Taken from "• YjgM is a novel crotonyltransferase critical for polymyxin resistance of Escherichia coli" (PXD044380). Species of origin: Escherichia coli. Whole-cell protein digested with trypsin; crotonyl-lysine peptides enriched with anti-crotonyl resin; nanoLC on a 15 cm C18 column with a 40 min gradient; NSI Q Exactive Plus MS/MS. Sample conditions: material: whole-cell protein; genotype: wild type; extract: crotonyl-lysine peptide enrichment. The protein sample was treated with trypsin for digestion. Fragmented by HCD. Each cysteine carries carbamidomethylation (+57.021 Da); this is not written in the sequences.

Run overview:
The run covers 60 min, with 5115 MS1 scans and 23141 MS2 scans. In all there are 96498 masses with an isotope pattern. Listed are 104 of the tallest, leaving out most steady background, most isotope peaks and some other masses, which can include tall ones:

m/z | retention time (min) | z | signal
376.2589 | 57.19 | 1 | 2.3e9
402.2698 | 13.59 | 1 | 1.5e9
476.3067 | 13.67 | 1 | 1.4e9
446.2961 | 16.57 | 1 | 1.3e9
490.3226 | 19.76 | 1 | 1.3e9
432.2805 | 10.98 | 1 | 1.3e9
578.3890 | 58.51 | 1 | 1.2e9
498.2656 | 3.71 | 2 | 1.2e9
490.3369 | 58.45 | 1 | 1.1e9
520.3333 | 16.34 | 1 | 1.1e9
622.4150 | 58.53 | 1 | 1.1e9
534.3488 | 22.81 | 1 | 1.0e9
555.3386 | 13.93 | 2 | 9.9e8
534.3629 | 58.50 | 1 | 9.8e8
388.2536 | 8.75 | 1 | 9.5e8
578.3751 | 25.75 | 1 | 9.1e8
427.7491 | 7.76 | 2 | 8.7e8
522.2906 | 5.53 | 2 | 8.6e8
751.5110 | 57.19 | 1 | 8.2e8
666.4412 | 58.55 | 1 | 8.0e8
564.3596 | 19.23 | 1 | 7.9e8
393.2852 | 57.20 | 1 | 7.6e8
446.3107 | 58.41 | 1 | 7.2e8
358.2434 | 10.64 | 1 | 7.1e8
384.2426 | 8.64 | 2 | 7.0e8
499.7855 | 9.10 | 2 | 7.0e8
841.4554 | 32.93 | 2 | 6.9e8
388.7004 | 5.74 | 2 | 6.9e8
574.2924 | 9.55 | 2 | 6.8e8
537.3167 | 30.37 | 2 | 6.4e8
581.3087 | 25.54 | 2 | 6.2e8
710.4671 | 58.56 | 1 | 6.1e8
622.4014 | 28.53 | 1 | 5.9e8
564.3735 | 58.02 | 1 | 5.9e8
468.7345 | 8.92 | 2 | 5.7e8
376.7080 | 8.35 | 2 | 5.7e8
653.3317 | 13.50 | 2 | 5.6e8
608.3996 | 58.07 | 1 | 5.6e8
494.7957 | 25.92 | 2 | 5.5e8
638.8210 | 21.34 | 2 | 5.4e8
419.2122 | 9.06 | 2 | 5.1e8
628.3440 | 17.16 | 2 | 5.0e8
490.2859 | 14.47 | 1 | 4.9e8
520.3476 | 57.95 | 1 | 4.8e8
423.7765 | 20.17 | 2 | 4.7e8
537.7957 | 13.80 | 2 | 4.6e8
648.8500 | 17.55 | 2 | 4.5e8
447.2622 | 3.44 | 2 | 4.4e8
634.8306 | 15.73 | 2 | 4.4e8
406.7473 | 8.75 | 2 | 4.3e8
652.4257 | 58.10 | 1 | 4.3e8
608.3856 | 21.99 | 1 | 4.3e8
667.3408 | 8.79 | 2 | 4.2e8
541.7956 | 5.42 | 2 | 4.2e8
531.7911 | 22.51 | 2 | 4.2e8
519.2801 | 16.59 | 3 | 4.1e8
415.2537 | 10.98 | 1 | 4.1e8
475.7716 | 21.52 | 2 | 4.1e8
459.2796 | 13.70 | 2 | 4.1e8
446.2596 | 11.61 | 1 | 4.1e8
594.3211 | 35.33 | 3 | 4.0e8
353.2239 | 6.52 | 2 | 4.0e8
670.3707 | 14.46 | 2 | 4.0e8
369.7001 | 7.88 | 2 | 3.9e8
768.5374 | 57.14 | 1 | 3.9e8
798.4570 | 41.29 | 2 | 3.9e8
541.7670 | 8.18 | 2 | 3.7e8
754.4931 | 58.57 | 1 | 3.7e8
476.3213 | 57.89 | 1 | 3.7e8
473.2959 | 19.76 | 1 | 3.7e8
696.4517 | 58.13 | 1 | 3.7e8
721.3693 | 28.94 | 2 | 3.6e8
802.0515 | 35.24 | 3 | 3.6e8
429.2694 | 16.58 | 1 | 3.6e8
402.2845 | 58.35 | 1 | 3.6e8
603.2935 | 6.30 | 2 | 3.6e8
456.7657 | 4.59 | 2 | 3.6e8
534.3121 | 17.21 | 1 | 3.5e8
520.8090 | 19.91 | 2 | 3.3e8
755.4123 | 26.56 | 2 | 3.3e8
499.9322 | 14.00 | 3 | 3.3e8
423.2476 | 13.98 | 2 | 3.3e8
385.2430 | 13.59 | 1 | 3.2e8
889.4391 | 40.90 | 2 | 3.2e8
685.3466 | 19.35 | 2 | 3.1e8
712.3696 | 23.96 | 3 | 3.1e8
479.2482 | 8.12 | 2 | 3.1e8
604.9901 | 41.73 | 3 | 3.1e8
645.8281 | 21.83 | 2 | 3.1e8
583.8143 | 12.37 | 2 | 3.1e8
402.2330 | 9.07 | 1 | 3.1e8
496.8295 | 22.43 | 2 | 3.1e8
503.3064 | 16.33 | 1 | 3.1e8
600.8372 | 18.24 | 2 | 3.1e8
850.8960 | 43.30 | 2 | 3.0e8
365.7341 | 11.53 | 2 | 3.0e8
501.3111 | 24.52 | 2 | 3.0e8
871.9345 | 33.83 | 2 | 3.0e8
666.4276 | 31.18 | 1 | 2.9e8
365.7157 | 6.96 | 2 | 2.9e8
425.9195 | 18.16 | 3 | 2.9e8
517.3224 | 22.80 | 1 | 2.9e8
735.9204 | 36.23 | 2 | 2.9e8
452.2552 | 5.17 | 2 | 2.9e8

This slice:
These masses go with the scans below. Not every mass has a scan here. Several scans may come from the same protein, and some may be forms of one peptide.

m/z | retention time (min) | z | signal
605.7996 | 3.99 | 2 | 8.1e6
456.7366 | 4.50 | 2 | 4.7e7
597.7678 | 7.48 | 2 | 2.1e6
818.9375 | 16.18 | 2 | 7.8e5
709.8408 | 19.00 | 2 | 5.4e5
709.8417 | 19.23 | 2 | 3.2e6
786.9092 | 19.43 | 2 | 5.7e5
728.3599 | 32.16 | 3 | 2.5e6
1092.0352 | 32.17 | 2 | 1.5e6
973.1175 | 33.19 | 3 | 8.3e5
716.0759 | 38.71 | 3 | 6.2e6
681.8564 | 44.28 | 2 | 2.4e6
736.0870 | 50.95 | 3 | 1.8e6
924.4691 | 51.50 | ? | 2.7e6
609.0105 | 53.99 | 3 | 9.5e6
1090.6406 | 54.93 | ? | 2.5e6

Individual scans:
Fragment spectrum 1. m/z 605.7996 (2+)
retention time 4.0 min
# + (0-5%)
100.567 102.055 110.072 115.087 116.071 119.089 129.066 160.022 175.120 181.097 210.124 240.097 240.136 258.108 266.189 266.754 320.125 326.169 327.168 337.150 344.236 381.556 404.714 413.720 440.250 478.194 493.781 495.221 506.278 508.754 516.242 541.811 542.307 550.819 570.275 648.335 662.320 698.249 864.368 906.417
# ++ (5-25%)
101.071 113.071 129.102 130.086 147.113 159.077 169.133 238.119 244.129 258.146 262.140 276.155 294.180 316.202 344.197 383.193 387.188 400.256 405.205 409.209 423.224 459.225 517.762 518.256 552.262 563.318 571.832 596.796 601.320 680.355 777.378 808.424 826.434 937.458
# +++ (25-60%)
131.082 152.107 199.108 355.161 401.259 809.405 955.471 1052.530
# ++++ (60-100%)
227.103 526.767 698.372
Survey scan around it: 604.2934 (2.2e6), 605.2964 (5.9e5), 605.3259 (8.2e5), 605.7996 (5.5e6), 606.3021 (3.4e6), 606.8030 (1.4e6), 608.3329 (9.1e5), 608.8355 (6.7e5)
Peaks accounted for: {"y1": 147.113, "y2": 276.155, "y4": 601.320, "y5": 698.372, "y6": 826.434, "y6++": 413.720, "y7": 955.471, "y8": 1052.530, "y8++": 526.767, "b2": 159.077, "y1-H2O": 129.102, "y1-NH3": 130.086, "y2-H2O": 258.146, "y3-H2O": 387.188, "y5-H2O": 680.355, "y6-H2O": 808.424, "y6-NH3": 809.405, "y6-H2O++": 404.714, "y7-H2O": 937.458, "y8-H2O++": 517.762, "y8-NH3++": 518.256, "b3-H2O": 238.119, "b5-H2O": 495.221, "b8-H2O++": 459.225, "a2": 131.082, "precursor-H2O++": 596.796, "int. TP-H2O": 181.097, "int. TP": 199.108, "int. PE": 227.103, "int. EQ-H2O": 240.097, "int. EQ": 258.108, "int. PK(+68.03)": 294.180, "int. K(+68.03)E": 326.169, "int. PEQ-H2O": 337.150, "int. PEQ": 355.161, "int. PK(+68.03)E": 423.224, "int. PEQPK(+68.03)": 648.335, "int. PEQPK(+68.03)E": 777.378, "imm Q": 101.071, "imm E": 102.055}
Candidates, best first: {"GTPEQPK(+68.03)EEK": "secure"}
Source protein: Small heat shock protein IbpB (ibpB, Q8XC04)

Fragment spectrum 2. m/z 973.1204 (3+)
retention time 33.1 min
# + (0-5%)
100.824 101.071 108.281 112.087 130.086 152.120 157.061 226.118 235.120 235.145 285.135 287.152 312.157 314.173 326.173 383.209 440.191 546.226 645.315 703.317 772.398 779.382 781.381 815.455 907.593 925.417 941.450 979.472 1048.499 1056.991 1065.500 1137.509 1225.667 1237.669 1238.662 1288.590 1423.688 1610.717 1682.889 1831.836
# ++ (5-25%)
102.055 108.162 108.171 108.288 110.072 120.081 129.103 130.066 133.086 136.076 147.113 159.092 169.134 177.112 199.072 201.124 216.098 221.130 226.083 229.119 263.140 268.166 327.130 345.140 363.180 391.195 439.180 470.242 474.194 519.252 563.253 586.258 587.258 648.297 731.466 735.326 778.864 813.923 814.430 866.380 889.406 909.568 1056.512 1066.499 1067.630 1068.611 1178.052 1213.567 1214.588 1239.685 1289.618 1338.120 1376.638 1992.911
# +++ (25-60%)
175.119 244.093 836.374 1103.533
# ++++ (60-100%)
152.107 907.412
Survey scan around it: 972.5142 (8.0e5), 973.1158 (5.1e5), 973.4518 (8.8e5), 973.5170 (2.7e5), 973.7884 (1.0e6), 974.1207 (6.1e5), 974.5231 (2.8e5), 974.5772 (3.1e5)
Peaks accounted for: {"y1": 175.119, "y3": 391.195, "y4": 519.252, "y5": 648.297, "y6": 735.326, "y7": 836.374, "y8": 907.412, "y9": 1103.533, "y10": 1289.618, "y10++": 645.315, "y11": 1376.638, "y16": 1992.911, "y17++": 1065.500, "y19++": 1178.052, "y20++": 1213.567, "b2": 244.093, "b3": 345.140, "b5": 563.253, "b8": 925.417, "b10": 1137.509, "y8-H2O": 889.406, "y17-NH3++": 1056.991, "b2-H2O": 226.083, "b3-H2O": 327.130, "b4-H2O": 474.194, "b5-NH3": 546.226, "b14-H2O": 1610.717, "a2": 216.098, "int. LS": 201.124, "int. PQ": 226.118, "int. HP": 235.120, "int. K(+68.03)A": 268.166, "int. PQH": 363.180, "int. WK(+68.03)": 383.209, "int. SWK(+68.03)": 470.242, "int. PQHPDQ": 703.317, "imm Q": 101.071, "imm E": 102.055, "imm H": 110.072, "imm R-NH3": 112.087, "imm F": 120.081, "imm Y": 136.076, "imm W": 159.092}
Candidates, best first: {"NETFAPQHPDQYLSWK(+68.03)ATSEQSER": "secure"}
Source protein: Cytochrome c-552 (nrfA, P0ABL0)

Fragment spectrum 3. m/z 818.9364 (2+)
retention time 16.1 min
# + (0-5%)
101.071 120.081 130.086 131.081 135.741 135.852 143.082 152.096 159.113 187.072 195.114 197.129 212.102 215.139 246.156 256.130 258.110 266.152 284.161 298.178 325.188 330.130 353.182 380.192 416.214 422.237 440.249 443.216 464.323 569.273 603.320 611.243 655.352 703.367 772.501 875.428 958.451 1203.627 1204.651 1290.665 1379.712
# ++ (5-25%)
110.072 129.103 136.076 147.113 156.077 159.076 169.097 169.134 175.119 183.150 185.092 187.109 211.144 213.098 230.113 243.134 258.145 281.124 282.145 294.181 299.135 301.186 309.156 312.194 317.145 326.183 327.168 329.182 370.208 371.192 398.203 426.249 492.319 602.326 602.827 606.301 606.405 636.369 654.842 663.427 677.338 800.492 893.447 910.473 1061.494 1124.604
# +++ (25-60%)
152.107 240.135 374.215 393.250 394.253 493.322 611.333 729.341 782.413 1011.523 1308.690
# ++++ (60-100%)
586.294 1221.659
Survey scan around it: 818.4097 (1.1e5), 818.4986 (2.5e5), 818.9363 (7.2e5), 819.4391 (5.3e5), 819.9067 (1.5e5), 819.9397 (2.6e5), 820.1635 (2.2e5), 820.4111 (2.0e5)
Peaks accounted for: {"y1": 175.119, "y2": 246.156, "y3": 374.215, "y5": 586.294, "y6": 782.413, "y7": 910.473, "y8": 1011.523, "y9": 1124.604, "y10": 1221.659, "y10++": 611.333, "y11": 1308.690, "b2": 187.109, "b3": 258.145, "b4": 329.182, "b5": 416.214, "y5-NH3": 569.273, "y7-NH3": 893.447, "y10-H2O++": 602.326, "b2-H2O": 169.097, "b3-H2O": 240.135, "b5-H2O": 398.203, "a2": 159.113, "a4": 301.186, "int. SA-CO": 131.081, "int. AA": 143.082, "int. SA": 159.076, "int. PL-CO": 183.150, "int. SP": 185.092, "int. LT-H2O": 197.129, "int. PL": 211.144, "int. TQ-H2O": 212.102, "int. LT": 215.139, "int. TQ": 230.113, "int. ASP": 256.130, "int. K(+68.03)P": 294.181, "int. SPL": 298.178, "int. PLT": 312.194, "int. SAAS": 317.145, "int. QK(+68.03)": 325.188, "int. AASP": 327.168, "int. QK(+68.03)P": 422.237, "int. PLTQ": 440.249, "int. PLTQK(+68.03)": 636.369, "imm Q": 101.071, "y10-H2O++ 13C": 602.827}
Candidates, best first: {"VSAASPLTQK(+68.03)PDQAR": "secure"}
Source protein: Probable transporter YedE (yedE, P31064)

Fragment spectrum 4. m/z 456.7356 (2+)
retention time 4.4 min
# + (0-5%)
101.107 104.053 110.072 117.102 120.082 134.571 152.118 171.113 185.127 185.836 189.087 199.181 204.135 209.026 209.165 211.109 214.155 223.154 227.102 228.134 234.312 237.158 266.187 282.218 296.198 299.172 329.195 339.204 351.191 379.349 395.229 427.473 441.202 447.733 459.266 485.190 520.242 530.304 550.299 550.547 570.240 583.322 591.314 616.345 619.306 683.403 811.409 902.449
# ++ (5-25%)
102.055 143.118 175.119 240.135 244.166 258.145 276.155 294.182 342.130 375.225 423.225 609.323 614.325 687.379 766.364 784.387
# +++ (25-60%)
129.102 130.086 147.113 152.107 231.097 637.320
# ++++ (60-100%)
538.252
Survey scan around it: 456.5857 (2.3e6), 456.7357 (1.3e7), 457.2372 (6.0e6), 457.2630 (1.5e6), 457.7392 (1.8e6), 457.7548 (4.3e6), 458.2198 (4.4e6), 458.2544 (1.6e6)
Peaks accounted for: {"y1": 147.113, "y2": 276.155, "y6": 619.306, "b3": 351.191, "b6": 637.320, "b7": 766.364, "y1-H2O": 129.102, "y1-NH3": 130.086, "y2-H2O": 258.145, "a6": 609.323, "precursor-H2O++": 447.733, "imm K": 101.107, "imm E": 102.055, "imm H": 110.072}
Candidates, best first: {"RHGTQGEK": "outside chance"}
Source protein: Sulfate adenylyltransferase subunit 1 (cysN, Q8X7X7), if the peptide is right

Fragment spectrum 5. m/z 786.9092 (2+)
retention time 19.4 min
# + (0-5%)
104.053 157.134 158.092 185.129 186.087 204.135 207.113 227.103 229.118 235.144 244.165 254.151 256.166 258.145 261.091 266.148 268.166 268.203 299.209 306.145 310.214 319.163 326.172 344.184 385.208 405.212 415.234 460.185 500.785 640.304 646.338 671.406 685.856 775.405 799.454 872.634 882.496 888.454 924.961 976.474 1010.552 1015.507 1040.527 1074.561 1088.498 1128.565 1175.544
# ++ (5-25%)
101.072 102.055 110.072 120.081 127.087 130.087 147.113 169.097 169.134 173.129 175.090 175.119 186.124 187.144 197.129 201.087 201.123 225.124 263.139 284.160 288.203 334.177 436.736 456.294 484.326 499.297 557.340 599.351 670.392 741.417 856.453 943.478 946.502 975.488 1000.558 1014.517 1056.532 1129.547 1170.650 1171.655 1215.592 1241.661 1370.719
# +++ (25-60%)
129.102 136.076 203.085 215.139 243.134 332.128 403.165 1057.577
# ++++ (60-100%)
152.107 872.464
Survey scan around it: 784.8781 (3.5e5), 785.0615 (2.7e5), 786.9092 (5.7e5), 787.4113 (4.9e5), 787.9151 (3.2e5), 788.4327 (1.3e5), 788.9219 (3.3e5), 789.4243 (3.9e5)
Peaks accounted for: {"y1": 175.119, "y4": 499.297, "y6": 775.405, "y7": 872.464, "y7++": 436.736, "y8": 1000.558, "y8++": 500.785, "y9": 1057.577, "y10": 1170.650, "b2": 203.085, "b3": 332.128, "b4": 403.165, "y1-NH3": 158.092, "a2": 175.090, "int. IGK": 299.209, "imm E": 102.055, "imm M": 104.053, "imm F": 120.081, "y10 13C": 1171.655}
Candidates, best first: {"AMEAIGKPFEK(+68.03)AGR": "probable"}
Source protein: Cytochrome c-552 (nrfA, P0ABL0)

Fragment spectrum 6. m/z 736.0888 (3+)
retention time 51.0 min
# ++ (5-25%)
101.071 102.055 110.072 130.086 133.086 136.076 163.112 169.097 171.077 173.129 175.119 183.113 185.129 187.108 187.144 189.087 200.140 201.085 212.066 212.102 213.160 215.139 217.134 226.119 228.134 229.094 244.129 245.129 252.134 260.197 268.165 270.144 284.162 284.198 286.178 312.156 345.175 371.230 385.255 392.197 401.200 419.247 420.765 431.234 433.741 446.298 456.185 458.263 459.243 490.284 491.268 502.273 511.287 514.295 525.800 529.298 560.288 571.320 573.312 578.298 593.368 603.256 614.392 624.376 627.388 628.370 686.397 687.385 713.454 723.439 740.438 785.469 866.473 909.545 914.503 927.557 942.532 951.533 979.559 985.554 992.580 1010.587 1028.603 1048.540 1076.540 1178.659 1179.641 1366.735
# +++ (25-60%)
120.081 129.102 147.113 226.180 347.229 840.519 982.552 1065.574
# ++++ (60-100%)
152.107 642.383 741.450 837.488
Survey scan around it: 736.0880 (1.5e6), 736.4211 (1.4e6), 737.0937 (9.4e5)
Peaks accounted for: no ion series assigned
Candidates, best first: unassigned

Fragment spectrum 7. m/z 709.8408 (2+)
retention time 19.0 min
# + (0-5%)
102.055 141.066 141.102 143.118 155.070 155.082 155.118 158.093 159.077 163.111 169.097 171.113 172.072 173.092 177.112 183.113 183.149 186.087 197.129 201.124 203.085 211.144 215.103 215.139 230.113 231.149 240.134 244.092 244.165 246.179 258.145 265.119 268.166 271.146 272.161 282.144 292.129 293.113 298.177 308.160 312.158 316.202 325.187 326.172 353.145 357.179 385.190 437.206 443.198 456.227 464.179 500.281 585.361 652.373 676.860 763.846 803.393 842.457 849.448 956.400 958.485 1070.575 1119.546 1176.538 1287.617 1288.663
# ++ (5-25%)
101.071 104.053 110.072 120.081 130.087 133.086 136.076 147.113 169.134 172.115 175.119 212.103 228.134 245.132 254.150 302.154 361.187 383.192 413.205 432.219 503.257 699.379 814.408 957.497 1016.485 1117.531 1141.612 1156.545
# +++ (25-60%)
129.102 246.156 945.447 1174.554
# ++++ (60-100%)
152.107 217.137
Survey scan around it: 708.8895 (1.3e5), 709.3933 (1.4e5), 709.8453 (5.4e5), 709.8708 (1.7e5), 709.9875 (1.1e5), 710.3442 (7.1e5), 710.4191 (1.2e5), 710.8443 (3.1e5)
Peaks accounted for: {"y1": 175.119, "y2": 246.156, "y3": 361.187, "y4": 432.219, "y5": 503.257, "y6": 699.379, "y7": 814.408, "y8": 945.447, "y9": 1016.485, "y10": 1117.531, "y11": 1174.554, "b2": 245.132, "b3": 302.154, "y1-NH3": 158.093, "y11-H2O": 1156.545, "b4-H2O": 385.190, "b5-H2O": 456.227, "a2": 217.137, "int. GT-H2O": 141.066, "int. LG-CO": 143.118, "int. TA-H2O": 155.082, "int. GT": 159.077, "int. LG": 171.113, "int. TA": 173.092, "int. AM": 203.085, "int. GTA-H2O": 212.103, "int. GTA": 230.113, "int. LGT-H2O": 254.150, "int. K(+68.03)A": 268.166, "int. LGT": 272.161, "int. DK(+68.03)": 312.158, "int. DK(+68.03)A": 383.192, "int. MDK(+68.03)": 443.198, "imm M": 104.053}
Candidates, best first: {"MLGTAMDK(+68.03)AADAR": "secure"}
Source protein: Cytochrome c-552 (nrfA, P0ABL0)

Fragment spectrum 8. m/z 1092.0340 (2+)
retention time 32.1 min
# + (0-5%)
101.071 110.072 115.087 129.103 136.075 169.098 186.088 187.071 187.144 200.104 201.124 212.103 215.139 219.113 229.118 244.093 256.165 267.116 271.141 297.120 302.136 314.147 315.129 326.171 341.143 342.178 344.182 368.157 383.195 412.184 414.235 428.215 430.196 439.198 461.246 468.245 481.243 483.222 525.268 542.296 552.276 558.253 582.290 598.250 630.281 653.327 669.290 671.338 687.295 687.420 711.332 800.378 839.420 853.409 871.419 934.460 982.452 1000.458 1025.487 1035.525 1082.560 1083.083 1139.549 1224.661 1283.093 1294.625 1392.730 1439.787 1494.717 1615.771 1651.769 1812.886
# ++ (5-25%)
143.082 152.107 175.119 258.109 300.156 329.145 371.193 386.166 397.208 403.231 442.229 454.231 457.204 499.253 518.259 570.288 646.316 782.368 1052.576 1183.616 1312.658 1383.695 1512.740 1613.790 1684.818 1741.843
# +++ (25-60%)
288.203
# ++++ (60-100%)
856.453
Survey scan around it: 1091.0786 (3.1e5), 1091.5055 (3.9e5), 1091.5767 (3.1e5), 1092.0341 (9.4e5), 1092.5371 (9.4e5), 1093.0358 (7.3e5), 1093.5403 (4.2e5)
Peaks accounted for: {"y1": 175.119, "y2": 288.203, "y3": 403.231, "y4": 518.259, "y5": 646.316, "y7": 856.453, "y8": 1052.576, "y9": 1183.616, "y10": 1312.658, "y11": 1383.695, "y12": 1512.740, "y13": 1613.790, "y14": 1684.818, "y15": 1741.843, "y16": 1812.886, "b2": 143.082, "b3": 256.165, "b4": 371.193, "b5": 442.229, "b6": 499.253, "b7": 570.288, "b8": 671.338, "b9": 800.378, "b10": 871.419, "b11": 1000.458, "y7-NH3": 839.420, "y12-H2O": 1494.717, "b6-H2O": 481.243, "b7-H2O": 552.276, "b8-H2O": 653.327, "b9-H2O": 782.368, "b10-H2O": 853.409, "b11-H2O": 982.452, "a2": 115.087, "a5": 414.235, "a7": 542.296, "int. DA": 187.071, "int. AGA": 200.104, "int. LD-CO": 201.124, "int. LD": 229.118, "int. QD": 244.093, "int. ALD": 300.156, "int. ATE": 302.136, "int. DAGA": 315.129, "int. PIQD": 454.231, "imm Q": 101.071}
Candidates, best first: {"AALDAGATEAEMK(+68.03)PIQDDIR": "secure"}
Source protein: Cytochrome c-552 (nrfA, P0ABL0)

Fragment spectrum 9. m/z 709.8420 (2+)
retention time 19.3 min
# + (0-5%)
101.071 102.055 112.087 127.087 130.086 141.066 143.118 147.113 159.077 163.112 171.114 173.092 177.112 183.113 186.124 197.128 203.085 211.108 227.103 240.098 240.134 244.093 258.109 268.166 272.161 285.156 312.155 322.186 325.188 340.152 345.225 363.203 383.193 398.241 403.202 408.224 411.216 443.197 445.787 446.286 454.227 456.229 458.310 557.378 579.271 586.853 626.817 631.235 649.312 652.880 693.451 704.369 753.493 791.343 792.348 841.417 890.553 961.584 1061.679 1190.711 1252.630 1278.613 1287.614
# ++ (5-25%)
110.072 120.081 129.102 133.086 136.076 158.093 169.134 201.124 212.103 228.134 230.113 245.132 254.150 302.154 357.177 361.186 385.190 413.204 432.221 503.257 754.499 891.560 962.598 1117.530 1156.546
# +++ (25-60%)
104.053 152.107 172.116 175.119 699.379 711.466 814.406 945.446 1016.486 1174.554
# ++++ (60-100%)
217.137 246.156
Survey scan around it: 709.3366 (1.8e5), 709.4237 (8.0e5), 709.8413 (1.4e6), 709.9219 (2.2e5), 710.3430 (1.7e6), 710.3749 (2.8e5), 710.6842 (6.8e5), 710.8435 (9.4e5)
Same precursor as scan 7 and at about the same time. The peaks in common include that scan's y4, y5, y6, y7, y8, y9, y10 and y11.
Peaks accounted for: {"y1": 175.119, "y2": 246.156, "y3": 361.186, "y4": 432.221, "y5": 503.257, "y6": 699.379, "y7": 814.406, "y8": 945.446, "y9": 1016.486, "y10": 1117.530, "y11": 1174.554, "b2": 245.132, "b3": 302.154, "b4": 403.202, "y1-NH3": 158.093, "y11-H2O": 1156.546, "y11-NH3++": 579.271, "b4-H2O": 385.190, "b5-H2O": 456.229, "a2": 217.137, "int. GT-H2O": 141.066, "int. LG-CO": 143.118, "int. GT": 159.077, "int. LG": 171.114, "int. TA": 173.092, "int. AM": 203.085, "int. GTA-H2O": 212.103, "int. GTA": 230.113, "int. LGT-H2O": 254.150, "int. AAD": 258.109, "int. K(+68.03)A": 268.166, "int. LGT": 272.161, "int. DK(+68.03)": 312.155, "int. DK(+68.03)A": 383.193, "int. MDK(+68.03)": 443.197, "int. DK(+68.03)AA": 454.227, "imm M": 104.053, "imm R-NH3": 112.087}
Candidates, best first: {"MLGTAMDK(+68.03)AADAR": "secure"}
Source protein: Cytochrome c-552 (nrfA, P0ABL0)

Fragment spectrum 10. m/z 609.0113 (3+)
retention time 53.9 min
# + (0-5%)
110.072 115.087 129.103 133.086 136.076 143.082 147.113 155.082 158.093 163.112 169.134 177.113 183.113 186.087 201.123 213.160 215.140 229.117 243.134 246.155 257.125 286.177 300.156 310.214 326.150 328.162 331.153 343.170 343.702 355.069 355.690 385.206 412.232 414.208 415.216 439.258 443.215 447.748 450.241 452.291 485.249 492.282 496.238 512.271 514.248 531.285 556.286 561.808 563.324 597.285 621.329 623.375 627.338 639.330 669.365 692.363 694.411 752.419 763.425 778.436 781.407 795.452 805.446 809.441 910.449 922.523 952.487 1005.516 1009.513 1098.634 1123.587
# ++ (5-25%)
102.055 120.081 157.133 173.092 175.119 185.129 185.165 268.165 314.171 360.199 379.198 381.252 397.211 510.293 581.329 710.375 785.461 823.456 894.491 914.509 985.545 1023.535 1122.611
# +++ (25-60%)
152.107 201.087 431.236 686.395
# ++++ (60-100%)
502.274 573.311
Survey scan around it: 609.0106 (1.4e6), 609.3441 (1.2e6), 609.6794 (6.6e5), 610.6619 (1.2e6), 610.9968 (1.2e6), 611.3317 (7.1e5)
Peaks accounted for: no ion series assigned
Candidates, best first: not identified

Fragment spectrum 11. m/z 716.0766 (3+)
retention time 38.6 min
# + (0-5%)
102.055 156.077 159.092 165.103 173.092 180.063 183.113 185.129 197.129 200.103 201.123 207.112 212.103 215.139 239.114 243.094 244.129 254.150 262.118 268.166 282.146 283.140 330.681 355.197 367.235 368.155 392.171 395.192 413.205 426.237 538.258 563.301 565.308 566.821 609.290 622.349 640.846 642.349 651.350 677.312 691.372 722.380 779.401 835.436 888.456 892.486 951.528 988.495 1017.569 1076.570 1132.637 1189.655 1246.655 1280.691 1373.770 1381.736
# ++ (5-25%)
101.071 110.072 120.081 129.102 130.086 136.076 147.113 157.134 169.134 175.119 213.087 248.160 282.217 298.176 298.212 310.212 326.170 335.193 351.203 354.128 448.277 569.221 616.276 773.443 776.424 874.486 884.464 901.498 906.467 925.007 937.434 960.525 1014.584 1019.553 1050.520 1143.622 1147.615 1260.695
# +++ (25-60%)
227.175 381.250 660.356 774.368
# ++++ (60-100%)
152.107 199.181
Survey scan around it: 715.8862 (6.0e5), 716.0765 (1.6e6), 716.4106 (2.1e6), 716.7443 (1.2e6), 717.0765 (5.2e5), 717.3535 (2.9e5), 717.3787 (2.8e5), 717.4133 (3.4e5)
Peaks accounted for: {"y1": 147.113, "y2": 248.160, "y3": 335.193, "y4": 448.277, "y5": 563.301, "y6": 660.356, "y6++": 330.681, "y7": 773.443, "y8": 901.498, "y9": 1014.584, "y10": 1143.622, "y11": 1280.691, "y11++": 640.846, "y12": 1381.736, "y12++": 691.372, "y14++": 776.424, "y15++": 874.486, "y16++": 925.007, "y17++": 960.525, "b2": 227.175, "b3": 298.212, "b10": 1132.637, "b10++": 566.821, "b12": 1373.770, "y1-H2O": 129.102, "y1-NH3": 130.086, "y6-H2O": 642.349, "y17-H2O++": 951.528, "b4-H2O": 381.250, "a2": 199.181, "int. LA-CO": 157.134, "int. AT": 173.092, "int. IS-H2O": 183.113, "int. LA": 185.129, "int. IT-H2O": 197.129, "int. IS": 201.123, "int. PD": 213.087, "int. IT": 215.139, "int. TH": 239.114, "int. K(+68.03)G": 254.150, "int. TK(+68.03)": 298.176, "int. IPD": 326.170, "int. TK(+68.03)G": 355.197, "int. K(+68.03)GI": 367.235, "int. THE": 368.155, "int. PDIS": 413.205, "int. ATK(+68.03)G": 426.237, "imm Q": 101.071, "imm E": 102.055, "imm H": 110.072}
Candidates, best first: {"LLATK(+68.03)GITHEIQIPDISTK": "secure"}
Source protein: Cytochrome c-552 (nrfA, P0ABL0)

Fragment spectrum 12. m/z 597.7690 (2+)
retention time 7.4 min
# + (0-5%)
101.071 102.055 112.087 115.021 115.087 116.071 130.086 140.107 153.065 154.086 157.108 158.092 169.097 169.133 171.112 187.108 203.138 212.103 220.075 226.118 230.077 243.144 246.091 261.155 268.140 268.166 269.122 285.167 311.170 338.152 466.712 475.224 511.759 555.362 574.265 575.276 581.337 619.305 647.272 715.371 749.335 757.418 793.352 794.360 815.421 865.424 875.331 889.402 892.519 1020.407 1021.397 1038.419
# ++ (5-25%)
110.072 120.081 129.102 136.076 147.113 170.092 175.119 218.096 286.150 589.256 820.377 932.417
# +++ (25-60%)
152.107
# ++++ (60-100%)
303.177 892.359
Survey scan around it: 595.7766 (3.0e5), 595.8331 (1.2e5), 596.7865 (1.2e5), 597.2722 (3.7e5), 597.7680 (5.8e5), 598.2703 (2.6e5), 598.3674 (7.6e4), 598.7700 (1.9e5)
Peaks accounted for: no ion series assigned
Candidates, best first: none found

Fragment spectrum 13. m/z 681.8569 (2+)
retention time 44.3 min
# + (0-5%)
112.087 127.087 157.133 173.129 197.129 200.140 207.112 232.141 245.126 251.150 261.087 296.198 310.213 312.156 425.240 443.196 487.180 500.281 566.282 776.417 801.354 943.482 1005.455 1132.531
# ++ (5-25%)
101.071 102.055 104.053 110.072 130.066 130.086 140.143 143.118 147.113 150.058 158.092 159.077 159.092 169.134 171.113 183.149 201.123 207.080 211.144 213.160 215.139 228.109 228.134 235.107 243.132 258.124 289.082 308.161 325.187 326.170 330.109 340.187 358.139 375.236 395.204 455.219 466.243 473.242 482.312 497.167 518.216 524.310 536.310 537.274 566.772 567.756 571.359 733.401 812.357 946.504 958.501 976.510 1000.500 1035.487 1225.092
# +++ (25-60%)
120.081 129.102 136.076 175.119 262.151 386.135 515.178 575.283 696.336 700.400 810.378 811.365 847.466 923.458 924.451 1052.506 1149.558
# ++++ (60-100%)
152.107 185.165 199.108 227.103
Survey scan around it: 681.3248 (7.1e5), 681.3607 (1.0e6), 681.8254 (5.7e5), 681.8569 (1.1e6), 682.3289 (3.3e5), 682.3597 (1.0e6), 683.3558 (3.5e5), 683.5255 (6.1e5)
Peaks accounted for: no ion series assigned
Candidates, best first: unidentified

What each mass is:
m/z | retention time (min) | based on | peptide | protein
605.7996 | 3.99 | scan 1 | GTPEQPK(+68.03)EEK | ibpB
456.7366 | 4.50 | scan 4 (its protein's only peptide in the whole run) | RHGTQGEK (only a guess) | cysN, if the peptide is right (rests on one peptide)
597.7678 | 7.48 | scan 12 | unknown | -
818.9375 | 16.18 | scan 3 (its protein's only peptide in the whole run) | VSAASPLTQK(+68.03)PDQAR | yedE (rests on one peptide)
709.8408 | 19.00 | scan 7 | MLGTAMDK(+68.03)AADAR | nrfA
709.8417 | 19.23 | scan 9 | MLGTAMDK(+68.03)AADAR | nrfA
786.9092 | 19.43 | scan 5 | AMEAIGKPFEK(+68.03)AGR | nrfA
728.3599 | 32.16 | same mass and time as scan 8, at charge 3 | AALDAGATEAEMK(+68.03)PIQDDIR | nrfA
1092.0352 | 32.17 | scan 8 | AALDAGATEAEMK(+68.03)PIQDDIR | nrfA
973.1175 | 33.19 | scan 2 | NETFAPQHPDQYLSWK(+68.03)ATSEQSER | nrfA
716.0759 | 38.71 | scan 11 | LLATK(+68.03)GITHEIQIPDISTK | nrfA
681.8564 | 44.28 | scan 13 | unknown | -
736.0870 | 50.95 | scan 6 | unknown | -
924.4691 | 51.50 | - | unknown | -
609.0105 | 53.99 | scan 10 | unknown | -
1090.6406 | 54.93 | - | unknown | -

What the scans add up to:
- Scans 2, 5, 7, 8, 9 and 11: 5 peptides of Cytochrome c-552 (nrfA, P0ABL0). These scans cover residues 42-65, 188-201, 356-375, 401-413 and 419-437 of its 478 residues.